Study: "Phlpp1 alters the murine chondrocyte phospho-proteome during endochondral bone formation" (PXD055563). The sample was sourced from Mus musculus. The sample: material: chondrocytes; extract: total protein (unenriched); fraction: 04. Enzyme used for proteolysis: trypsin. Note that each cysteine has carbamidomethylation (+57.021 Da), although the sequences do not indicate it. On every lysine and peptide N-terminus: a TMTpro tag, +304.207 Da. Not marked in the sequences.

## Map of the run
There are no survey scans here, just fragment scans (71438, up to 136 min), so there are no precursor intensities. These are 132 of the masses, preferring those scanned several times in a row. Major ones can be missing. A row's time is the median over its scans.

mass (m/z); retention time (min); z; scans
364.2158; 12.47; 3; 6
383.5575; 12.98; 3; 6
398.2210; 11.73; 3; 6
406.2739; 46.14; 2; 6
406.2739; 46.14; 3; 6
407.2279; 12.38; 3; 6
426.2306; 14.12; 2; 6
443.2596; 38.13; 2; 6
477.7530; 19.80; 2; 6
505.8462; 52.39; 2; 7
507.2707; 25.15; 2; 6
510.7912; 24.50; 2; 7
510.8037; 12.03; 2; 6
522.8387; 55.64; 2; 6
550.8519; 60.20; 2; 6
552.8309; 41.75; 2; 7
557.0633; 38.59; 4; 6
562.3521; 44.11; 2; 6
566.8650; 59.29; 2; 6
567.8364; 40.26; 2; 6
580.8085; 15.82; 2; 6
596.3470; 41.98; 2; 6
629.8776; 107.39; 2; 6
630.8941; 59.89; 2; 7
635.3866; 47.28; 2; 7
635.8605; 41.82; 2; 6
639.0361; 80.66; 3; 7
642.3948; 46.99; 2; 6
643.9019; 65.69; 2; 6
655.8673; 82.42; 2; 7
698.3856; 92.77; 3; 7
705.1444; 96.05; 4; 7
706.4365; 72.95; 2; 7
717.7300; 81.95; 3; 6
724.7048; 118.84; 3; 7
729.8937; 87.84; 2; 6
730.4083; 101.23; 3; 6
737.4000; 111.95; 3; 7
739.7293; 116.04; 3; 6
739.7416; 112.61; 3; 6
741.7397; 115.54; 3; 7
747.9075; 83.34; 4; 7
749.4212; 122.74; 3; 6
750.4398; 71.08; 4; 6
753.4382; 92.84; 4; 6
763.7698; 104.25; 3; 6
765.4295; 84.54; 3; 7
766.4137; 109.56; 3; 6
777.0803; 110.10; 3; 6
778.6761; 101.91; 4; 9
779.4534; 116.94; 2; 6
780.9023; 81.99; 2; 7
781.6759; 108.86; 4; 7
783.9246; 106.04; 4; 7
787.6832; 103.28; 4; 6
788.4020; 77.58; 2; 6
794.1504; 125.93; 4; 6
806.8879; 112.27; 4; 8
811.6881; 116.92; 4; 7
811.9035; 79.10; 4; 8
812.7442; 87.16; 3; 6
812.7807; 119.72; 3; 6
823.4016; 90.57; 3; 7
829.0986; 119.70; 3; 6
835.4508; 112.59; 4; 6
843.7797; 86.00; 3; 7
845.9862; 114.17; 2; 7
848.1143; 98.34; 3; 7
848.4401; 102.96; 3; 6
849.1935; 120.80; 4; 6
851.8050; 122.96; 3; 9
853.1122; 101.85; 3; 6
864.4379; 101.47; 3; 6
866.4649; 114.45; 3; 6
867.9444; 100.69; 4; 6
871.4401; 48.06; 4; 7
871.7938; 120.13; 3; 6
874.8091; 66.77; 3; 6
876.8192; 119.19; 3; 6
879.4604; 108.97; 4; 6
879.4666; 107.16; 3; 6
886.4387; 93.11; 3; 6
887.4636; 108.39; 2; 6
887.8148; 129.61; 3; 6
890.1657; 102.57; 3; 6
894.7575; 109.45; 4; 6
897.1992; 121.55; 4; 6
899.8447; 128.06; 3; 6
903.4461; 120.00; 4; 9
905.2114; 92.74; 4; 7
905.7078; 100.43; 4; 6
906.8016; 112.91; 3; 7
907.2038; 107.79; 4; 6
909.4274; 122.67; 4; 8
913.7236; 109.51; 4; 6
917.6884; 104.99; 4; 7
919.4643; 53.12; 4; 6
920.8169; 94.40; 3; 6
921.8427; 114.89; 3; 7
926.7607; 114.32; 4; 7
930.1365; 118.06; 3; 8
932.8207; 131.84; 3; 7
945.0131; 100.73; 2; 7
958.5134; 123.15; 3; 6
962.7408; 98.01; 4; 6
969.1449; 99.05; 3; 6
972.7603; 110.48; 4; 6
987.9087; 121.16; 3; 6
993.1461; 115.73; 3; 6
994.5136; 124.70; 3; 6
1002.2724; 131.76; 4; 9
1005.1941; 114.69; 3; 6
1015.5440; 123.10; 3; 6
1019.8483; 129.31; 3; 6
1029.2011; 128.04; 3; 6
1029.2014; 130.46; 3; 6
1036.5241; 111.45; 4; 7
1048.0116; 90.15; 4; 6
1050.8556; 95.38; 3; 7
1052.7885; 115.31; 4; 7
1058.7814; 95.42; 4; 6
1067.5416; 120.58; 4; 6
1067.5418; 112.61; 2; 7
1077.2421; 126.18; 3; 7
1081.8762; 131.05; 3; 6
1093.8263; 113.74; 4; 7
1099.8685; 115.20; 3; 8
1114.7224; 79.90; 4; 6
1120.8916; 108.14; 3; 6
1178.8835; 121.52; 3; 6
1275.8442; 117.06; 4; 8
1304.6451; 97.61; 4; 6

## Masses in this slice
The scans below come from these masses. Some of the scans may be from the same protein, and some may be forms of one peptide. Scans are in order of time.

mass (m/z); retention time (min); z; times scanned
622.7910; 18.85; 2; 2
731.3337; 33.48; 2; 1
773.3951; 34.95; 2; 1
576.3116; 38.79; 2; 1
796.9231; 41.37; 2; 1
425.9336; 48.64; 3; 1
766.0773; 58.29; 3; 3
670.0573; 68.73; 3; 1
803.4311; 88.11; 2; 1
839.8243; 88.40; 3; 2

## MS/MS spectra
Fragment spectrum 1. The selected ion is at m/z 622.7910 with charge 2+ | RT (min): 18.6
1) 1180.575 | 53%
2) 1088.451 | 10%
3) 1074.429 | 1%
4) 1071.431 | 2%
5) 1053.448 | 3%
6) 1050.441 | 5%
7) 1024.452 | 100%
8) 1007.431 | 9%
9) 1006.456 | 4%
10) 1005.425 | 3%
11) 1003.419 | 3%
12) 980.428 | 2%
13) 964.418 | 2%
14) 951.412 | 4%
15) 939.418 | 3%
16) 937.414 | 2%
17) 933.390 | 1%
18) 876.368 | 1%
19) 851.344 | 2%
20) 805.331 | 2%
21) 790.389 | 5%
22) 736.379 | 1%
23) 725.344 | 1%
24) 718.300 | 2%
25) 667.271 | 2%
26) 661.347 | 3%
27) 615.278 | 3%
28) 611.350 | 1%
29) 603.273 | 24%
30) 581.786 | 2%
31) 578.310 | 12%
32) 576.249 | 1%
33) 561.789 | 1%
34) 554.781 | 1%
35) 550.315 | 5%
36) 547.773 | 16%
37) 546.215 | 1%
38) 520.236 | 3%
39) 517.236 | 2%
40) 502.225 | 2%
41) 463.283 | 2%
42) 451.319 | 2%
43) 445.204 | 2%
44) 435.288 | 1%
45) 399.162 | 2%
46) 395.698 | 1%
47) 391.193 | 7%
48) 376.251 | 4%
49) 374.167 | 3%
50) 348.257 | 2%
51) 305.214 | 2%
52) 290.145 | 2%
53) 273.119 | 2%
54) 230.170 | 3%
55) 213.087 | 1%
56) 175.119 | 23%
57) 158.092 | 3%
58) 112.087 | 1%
Putative peptide: ASDM(+15.99)ETDR [very strong, 99%]
Ion assignments: 112.087 [R-NH3 immonium], 158.092 [y1-NH3], 175.119 [y1], 273.119 [y2-NH3], 290.145 [y2], 305.214 [intact tag], 348.257 [a1], 374.167 [y3-NH3], 376.251 [b1], 391.193 [y3], 435.288 [a2], 463.283 [b2], 502.225 [y4-H2O], 520.236 [y4], 550.315 [a3], 578.310 [b3], 603.273 [y5-CH4SO], 661.347 [b4-CH4SO], 667.271 [y5], 718.300 [y6-CH4SO], 725.344 [b4], 790.389 [b5-CH4SO], 805.331 [y7-CH4SO]

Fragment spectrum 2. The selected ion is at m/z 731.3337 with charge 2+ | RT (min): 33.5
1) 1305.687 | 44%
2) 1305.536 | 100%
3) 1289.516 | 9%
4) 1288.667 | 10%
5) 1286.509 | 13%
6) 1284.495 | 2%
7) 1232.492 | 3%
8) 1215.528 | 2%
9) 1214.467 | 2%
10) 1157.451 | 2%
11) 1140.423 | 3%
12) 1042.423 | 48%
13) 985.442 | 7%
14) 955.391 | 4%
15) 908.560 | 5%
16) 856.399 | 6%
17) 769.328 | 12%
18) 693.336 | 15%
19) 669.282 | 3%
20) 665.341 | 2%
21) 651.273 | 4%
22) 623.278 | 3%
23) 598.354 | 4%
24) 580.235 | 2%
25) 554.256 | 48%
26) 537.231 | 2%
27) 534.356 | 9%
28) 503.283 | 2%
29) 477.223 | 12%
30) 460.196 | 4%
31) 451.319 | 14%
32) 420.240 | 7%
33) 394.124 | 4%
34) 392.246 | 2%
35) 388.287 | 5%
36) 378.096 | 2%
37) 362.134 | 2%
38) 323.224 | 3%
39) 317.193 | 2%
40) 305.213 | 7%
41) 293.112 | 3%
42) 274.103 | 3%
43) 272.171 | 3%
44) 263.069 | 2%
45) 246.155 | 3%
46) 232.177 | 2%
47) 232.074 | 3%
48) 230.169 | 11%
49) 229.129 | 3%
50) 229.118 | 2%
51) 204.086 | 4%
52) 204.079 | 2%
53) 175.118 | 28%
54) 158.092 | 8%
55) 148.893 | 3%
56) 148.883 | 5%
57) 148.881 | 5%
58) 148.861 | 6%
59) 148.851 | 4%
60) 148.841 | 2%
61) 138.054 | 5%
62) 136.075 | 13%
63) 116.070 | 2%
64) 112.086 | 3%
Putative peptide: DSGEYECAAR [very strong, 99%]
Ion assignments: 112.086 [R-NH3 immonium], 136.075 [Y immonium], 158.092 [y1-NH3], 175.118 [y1], 229.129 [y2-NH3], 246.155 [y2], 274.103 [internal SGE], 305.213 [intact tag], 317.193 [y3], 392.246 [a1], 420.240 [b1], 460.196 [y4-NH3], 477.223 [y4], 665.341 [a4], 693.336 [b4], 769.328 [y6], 856.399 [b5], 955.391 [y8], 985.442 [b6], 1042.423 [y9]

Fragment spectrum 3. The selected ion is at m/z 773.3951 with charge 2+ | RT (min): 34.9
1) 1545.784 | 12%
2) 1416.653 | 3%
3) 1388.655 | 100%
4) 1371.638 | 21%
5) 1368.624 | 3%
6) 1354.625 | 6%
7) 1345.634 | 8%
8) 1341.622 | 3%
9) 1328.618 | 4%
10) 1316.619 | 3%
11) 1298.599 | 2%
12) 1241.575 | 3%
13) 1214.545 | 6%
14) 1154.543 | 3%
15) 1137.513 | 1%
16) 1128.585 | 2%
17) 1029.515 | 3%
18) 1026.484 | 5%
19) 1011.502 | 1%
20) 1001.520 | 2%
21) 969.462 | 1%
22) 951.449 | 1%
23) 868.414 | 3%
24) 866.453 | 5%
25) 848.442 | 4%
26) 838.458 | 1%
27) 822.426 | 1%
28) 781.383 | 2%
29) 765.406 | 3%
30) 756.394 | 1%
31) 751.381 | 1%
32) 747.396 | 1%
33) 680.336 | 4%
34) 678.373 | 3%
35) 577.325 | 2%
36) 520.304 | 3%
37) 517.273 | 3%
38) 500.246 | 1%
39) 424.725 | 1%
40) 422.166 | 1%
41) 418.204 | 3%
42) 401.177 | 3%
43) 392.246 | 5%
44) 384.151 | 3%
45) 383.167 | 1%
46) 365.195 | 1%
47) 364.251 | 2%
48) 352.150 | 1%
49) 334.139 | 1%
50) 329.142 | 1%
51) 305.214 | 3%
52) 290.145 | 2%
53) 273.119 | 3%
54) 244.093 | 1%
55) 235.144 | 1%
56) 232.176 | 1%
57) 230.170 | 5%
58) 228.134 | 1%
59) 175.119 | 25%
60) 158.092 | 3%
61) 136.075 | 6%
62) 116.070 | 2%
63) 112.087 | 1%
Putative peptide: SQGTSTYVQDR [very strong, 99%]
Ion assignments: 112.087 [R-NH3 immonium], 136.075 [Y immonium], 158.092 [y1-NH3], 175.119 [y1], 273.119 [y2-NH3], 290.145 [y2], 305.214 [intact tag], 334.139 [internal STY-H2O], 352.150 [internal STY], 364.251 [a1], 392.246 [b1], 401.177 [y3-NH3], 418.204 [y3], 500.246 [y4-NH3], 517.273 [y4], 520.304 [b2], 577.325 [b3], 678.373 [b4], 680.336 [y5], 747.396 [b5-H2O], 765.406 [b5], 781.383 [y6], 838.458 [a6], 848.442 [b6-H2O], 866.453 [b6], 868.414 [y7], 951.449 [y8-H2O], 969.462 [y8], 1001.520 [a7], 1011.502 [b7-H2O], 1026.484 [y9], 1029.515 [b7], 1128.585 [b8], 1137.513 [y10-NH3], 1154.543 [y10], 1545.784 [precursor]

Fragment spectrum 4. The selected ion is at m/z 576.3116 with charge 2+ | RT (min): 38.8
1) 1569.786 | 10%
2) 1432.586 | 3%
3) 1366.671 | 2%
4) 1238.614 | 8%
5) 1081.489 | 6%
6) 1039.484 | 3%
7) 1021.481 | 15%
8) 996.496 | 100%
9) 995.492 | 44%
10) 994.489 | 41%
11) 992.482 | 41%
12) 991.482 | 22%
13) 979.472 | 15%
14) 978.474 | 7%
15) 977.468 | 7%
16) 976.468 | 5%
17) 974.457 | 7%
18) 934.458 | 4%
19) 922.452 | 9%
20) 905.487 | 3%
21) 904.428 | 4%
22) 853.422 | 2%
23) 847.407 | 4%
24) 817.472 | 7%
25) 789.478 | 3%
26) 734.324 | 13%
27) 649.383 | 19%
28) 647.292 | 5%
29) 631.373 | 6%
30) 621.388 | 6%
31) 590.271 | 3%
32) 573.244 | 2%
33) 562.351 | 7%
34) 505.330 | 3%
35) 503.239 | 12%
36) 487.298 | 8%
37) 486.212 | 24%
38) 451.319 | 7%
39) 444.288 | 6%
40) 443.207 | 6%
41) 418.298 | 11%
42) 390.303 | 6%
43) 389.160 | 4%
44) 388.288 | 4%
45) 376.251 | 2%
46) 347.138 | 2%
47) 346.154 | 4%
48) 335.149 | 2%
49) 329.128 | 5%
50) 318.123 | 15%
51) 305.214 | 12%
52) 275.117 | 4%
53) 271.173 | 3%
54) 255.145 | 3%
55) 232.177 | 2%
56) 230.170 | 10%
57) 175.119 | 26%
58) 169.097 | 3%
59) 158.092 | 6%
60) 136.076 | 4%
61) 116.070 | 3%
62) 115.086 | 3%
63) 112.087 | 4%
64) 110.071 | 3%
Putative peptide: LSGSPACR [very strong, 99%]
Ion assignments: 112.087 [R-NH3 immonium], 158.092 [y1-NH3], 175.119 [y1], 305.214 [intact tag], 318.123 [y2-NH3], 329.128 [internal PAC], 335.149 [y2], 389.160 [y3-NH3], 390.303 [a1], 418.298 [b1], 486.212 [y4-NH3], 503.239 [y4], 505.330 [b2], 562.351 [b3], 573.244 [y5-NH3], 590.271 [y5], 621.388 [a4], 631.373 [b4-H2O], 647.292 [y6], 649.383 [b4], 734.324 [y7], 789.478 [a6], 817.472 [b6]

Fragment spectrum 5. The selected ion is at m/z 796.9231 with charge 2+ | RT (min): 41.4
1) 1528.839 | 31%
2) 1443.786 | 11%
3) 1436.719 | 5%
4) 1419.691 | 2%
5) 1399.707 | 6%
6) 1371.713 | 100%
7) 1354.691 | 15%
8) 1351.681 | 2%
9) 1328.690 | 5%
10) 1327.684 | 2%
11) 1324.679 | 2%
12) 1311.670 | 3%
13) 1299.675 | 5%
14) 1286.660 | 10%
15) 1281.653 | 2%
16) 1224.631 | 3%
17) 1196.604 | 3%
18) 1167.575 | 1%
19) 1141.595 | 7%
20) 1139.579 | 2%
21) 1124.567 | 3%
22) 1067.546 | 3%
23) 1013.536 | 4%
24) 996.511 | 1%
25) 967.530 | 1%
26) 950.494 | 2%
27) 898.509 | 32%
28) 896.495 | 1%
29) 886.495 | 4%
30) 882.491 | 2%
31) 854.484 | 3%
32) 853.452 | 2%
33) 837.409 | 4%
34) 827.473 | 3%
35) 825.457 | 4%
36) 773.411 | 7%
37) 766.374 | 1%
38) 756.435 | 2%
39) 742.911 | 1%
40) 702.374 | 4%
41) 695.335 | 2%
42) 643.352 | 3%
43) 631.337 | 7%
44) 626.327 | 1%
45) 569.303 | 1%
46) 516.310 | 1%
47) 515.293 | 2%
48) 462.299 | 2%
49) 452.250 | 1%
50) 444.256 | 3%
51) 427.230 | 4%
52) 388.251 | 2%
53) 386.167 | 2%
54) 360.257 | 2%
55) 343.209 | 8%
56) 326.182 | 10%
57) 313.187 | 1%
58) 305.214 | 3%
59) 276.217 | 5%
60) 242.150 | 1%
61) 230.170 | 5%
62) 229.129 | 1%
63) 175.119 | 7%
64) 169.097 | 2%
Putative peptide: M(+15.99)QDAAIQATPAR [very strong, 99%]
Ion assignments: 175.119 [y1], 229.129 [y2-NH3], 305.214 [intact tag], 313.187 [internal AIQ], 326.182 [y3-NH3], 343.209 [y3], 386.167 [internal QDAA], 427.230 [y4-NH3], 444.256 [y4], 452.250 [b1], 515.293 [y5], 516.310 [b2-CH4SO], 626.327 [y6-NH3], 631.337 [b3-CH4SO], 643.352 [y6], 695.335 [b3], 702.374 [b4-CH4SO], 756.435 [y7], 766.374 [b4], 773.411 [b5-CH4SO], 827.473 [y8], 837.409 [b5], 886.495 [b6-CH4SO], 898.509 [y9], 950.494 [b6], 996.511 [y10-NH3], 1013.536 [y10], 1124.567 [y11-NH3], 1141.595 [y11]

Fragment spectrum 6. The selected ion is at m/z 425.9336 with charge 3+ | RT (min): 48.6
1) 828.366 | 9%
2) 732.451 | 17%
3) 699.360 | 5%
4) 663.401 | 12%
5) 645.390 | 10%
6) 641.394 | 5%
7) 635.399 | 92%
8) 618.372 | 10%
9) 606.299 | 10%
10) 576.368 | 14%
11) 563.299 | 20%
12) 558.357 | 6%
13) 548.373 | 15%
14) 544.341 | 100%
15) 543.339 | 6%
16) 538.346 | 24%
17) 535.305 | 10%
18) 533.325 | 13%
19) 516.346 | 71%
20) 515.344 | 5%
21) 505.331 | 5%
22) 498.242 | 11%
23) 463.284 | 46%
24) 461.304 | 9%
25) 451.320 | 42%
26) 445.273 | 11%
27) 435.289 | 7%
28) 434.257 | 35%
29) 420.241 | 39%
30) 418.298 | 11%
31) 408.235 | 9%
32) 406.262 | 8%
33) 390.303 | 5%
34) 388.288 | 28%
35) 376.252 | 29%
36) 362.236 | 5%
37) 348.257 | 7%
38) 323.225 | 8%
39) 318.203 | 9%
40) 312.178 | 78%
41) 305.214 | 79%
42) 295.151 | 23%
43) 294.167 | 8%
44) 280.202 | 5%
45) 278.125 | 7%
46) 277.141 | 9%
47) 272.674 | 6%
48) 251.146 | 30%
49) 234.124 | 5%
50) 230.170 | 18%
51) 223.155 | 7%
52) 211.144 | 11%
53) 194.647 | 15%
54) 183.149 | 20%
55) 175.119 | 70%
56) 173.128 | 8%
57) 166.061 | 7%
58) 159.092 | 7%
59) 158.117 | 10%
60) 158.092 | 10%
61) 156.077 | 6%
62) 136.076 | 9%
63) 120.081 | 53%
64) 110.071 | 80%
Putative peptide: APAPPSK [strong, 90%]
Ion assignments: 305.214 [intact tag], 318.203 [y3²⁺], 348.257 [a1], 376.252 [b1], 451.320 [y1], 516.346 [a3], 538.346 [y2], 544.341 [b3], 618.372 [y3-NH3], 635.399 [y3], 641.394 [b4], 732.451 [y4]

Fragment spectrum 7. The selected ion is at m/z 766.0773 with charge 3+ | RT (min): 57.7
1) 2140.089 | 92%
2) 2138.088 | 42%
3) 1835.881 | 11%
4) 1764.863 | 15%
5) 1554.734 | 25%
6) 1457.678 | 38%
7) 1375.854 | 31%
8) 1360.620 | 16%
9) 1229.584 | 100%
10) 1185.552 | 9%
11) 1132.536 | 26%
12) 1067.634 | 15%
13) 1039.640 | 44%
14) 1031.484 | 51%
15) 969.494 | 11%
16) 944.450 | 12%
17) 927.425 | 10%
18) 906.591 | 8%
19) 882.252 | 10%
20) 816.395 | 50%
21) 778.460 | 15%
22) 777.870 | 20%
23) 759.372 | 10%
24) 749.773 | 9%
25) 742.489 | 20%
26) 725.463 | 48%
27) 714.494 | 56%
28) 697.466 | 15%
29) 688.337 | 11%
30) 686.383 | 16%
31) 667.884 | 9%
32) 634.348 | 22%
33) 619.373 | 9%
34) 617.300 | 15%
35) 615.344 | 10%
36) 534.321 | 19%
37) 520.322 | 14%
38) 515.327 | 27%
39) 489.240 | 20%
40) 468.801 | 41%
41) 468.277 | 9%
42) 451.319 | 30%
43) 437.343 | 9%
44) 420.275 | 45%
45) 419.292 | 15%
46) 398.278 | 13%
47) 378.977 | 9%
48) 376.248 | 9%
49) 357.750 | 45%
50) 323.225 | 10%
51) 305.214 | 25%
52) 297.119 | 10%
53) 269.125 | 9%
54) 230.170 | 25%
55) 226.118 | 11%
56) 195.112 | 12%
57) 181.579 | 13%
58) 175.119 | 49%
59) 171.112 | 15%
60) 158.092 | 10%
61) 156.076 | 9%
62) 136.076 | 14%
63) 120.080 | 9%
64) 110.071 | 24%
Putative peptide: RAPLPPMPTSQGAAQGQER [very strong, 99%]
Ion assignments: 158.092 [y1-NH3], 175.119 [y1], 195.112 [internal PP], 305.214 [intact tag], 420.275 [b5²⁺], 468.801 [b6²⁺], 489.240 [y4], 515.327 [b2-NH3], 534.321 [b7²⁺], 617.300 [y5], 667.884 [b10-H2O²⁺], 688.337 [y6], 714.494 [a4], 725.463 [b4-NH3], 742.489 [b4], 759.372 [y7], 777.870 [y15²⁺], 816.395 [y8], 927.425 [y9-NH3], 944.450 [y9], 1031.484 [y10], 1039.640 [a7], 1067.634 [b7], 1132.536 [y11], 1229.584 [y12], 1360.620 [y13], 1457.678 [y14], 1554.734 [y15], 1764.863 [y17]

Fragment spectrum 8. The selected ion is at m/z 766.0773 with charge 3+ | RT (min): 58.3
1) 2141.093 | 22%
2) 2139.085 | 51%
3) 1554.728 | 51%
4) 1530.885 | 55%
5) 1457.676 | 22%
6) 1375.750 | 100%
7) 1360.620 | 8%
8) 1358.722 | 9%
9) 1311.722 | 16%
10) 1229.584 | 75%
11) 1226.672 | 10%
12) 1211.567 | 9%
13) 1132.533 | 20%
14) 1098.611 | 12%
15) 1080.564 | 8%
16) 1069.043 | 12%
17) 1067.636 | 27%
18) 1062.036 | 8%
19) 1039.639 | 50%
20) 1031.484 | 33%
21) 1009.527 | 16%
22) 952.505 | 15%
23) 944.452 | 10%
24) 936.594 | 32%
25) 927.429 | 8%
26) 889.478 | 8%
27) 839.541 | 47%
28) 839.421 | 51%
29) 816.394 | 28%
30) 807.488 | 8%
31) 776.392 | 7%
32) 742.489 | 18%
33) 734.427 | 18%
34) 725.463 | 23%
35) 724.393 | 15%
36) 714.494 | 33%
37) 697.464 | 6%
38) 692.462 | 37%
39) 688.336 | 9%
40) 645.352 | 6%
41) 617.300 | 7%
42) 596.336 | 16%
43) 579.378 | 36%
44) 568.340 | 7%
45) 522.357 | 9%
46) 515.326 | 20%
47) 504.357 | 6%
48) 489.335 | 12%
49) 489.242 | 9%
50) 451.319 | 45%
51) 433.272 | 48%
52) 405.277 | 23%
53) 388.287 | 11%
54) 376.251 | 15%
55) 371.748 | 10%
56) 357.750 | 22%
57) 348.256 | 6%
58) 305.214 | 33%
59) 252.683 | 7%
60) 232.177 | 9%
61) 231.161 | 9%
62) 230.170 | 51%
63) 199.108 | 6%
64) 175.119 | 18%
The same precursor as scan 7. Shared peaks include that scan's y8, y9, y10, y11, y12, y13, y14 and y15.
Putative peptide: RAPLPPMPTSQGAAQGQER [very strong, 99%]
Ion assignments: 175.119 [y1], 231.161 [b1²⁺], 305.214 [intact tag], 371.748 [b4²⁺], 489.242 [y4], 504.357 [a2], 515.326 [b2-NH3], 617.300 [y5], 688.336 [y6], 714.494 [a4], 725.463 [b4-NH3], 742.489 [b4], 816.394 [y8], 839.541 [b5], 927.429 [y9-NH3], 936.594 [b6], 944.452 [y9], 1031.484 [y10], 1039.639 [a7], 1067.636 [b7], 1132.533 [y11], 1211.567 [y12-H2O], 1229.584 [y12], 1360.620 [y13], 1457.676 [y14], 1554.728 [y15]
Likely also present: QYQDLGAK [z=2] - 451.319 [y1], 522.357 [y2], 579.378 [y3], 596.336 [b2], 692.462 [y4], 724.393 [b3], 807.488 [y5], 839.421 [b4], 952.505 [b5], 1009.527 [b6], 1080.564 [b7], 1098.611 [y7]

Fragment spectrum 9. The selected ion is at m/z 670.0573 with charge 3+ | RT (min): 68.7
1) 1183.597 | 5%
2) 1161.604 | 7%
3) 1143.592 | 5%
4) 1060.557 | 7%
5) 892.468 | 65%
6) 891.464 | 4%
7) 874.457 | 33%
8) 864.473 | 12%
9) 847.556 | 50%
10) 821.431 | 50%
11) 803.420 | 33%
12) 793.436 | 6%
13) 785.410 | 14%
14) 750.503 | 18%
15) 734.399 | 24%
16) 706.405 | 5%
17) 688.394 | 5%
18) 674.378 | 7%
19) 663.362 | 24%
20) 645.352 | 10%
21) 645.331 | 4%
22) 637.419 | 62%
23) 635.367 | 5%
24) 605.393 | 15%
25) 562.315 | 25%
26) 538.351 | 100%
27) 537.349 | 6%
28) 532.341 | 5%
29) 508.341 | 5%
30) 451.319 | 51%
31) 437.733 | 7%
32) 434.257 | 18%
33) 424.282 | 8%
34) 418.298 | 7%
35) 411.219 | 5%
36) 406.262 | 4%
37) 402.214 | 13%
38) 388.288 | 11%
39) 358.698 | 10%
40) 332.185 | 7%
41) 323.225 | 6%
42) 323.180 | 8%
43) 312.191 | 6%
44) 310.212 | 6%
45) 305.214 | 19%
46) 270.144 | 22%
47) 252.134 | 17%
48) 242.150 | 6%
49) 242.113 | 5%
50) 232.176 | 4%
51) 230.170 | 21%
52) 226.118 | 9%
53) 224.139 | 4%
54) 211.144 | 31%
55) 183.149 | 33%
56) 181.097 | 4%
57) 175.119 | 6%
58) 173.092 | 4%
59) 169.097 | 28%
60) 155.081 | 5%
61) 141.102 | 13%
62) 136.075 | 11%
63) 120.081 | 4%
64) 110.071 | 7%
Putative peptide: EQTASAPATPLVSK [very strong, 99%]
Ion assignments: 141.102 [internal AP-CO], 155.081 [internal TA-H2O], 169.097 [internal AP], 173.092 [internal TA], 183.149 [internal PL-CO], 211.144 [internal PL], 252.134 [internal PAT-H2O], 270.144 [internal PAT], 305.214 [intact tag], 310.212 [y3-H2O²⁺], 312.191 [internal TPL], 406.262 [a1], 424.282 [y5²⁺], 434.257 [b1], 451.319 [y1], 538.351 [y2], 562.315 [b2], 635.367 [a3], 637.419 [y3], 645.352 [b3-H2O], 663.362 [b3], 706.405 [a4], 734.399 [b4], 750.503 [y4], 793.436 [a5], 803.420 [b5-H2O], 821.431 [b5], 847.556 [y5], 864.473 [a6], 874.457 [b6-H2O], 892.468 [b6], 1060.557 [b8], 1143.592 [b9-H2O], 1161.604 [b9]

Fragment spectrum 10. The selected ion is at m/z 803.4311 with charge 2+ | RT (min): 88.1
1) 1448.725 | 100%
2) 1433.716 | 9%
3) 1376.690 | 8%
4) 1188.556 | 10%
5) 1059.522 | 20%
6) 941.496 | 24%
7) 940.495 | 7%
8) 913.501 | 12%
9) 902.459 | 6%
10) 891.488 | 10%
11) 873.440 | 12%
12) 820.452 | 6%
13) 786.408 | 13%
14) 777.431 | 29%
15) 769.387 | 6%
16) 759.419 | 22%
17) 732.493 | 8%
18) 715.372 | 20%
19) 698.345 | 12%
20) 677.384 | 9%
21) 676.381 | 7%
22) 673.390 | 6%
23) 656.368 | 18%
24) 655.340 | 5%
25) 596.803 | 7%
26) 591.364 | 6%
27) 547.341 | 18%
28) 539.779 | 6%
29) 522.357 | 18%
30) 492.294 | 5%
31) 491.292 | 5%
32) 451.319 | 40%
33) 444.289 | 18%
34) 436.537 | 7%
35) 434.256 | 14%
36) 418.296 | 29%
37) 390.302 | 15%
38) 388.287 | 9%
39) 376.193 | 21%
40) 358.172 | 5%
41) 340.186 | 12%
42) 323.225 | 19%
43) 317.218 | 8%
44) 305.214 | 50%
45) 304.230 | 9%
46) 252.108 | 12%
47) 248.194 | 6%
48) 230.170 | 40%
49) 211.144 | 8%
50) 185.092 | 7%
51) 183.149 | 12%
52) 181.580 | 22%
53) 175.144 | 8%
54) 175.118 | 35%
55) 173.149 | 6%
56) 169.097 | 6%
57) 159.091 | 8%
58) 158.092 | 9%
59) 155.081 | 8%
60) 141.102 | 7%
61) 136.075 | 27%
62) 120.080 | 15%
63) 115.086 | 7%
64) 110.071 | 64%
Putative peptide: LEWSAPLESGGR [very strong, 99%]
Ion assignments: 158.092 [y1-NH3], 159.091 [W immonium], 175.118 [y1], 305.214 [intact tag], 340.186 [internal PLE], 376.193 [y4], 390.302 [a1], 418.296 [b1], 547.341 [b2], 698.345 [y7-NH3], 715.372 [y7], 769.387 [y8-NH3], 786.408 [y8], 820.452 [b4], 873.440 [y9], 891.488 [b5], 1059.522 [y10], 1188.556 [y11]

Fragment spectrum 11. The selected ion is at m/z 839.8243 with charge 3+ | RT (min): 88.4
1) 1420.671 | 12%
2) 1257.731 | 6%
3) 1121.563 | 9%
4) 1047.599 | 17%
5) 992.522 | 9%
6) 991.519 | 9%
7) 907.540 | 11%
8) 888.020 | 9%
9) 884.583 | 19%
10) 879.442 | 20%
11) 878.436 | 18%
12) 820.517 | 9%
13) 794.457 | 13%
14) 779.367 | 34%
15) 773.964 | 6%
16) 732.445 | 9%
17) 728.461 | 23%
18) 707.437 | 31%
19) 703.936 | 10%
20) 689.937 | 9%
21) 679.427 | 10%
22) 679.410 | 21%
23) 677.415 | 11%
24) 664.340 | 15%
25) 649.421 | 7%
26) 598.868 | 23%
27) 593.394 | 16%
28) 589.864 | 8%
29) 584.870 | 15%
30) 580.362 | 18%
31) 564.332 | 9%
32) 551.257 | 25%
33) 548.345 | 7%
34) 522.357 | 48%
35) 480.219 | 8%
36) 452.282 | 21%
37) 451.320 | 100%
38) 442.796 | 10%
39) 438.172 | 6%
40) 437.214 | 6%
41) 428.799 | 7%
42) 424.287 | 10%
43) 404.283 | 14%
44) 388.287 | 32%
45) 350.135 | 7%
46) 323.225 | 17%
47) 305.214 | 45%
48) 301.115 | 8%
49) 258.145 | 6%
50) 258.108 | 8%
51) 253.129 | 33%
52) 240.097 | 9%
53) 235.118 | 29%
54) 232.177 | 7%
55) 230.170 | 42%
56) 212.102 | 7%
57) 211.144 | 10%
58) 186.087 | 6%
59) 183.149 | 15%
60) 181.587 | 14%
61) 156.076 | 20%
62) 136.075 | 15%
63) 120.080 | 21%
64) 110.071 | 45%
Putative peptide: FKPNTPIGM(+15.99)LDVEK [very strong, 99%]
Ion assignments: 120.080 [F immonium], 305.214 [intact tag], 424.287 [a1], 442.796 [b2²⁺], 451.320 [y1], 452.282 [b1], 548.345 [b4²⁺], 580.362 [y2], 589.864 [b5-H2O²⁺], 598.868 [b5²⁺], 679.427 [y3], 703.936 [b7²⁺], 732.445 [b8²⁺], 794.457 [y4], 884.583 [b2], 907.540 [y5], 1047.599 [y7-CH4SO], 1257.731 [y9-CH4SO]

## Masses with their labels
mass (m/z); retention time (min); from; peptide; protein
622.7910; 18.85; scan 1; ASDM(+15.99)ETDR; Cobll1
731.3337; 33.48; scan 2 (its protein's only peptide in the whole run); DSGEYECAAR; Pdgfra (rests on one peptide)
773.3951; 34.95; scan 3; SQGTSTYVQDR; Cobll1
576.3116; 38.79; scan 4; LSGSPACR; Cobll1
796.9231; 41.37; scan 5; M(+15.99)QDAAIQATPAR; Cobll1
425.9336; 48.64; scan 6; APAPPSK; Cobll1 (or a close relative)
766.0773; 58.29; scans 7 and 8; RAPLPPMPTSQGAAQGQER; Cobll1
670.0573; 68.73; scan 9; EQTASAPATPLVSK; Cobll1
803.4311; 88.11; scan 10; LEWSAPLESGGR; Ephb4
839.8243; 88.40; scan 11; FKPNTPIGM(+15.99)LDVEK; Cobll1

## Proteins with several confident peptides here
- Scans 1, 3, 4, 5, 6, 7, 8, 9 and 11: 8 peptides of Cordon-bleu protein-like 1 (Cobll1, Q3UMF0). These scans cover residues 156-169, 296-309, 338-356, 404-410, 636-651, 683-694 and 743-753 of its 1273 residues. 1 of the peptides could also come from a close relative.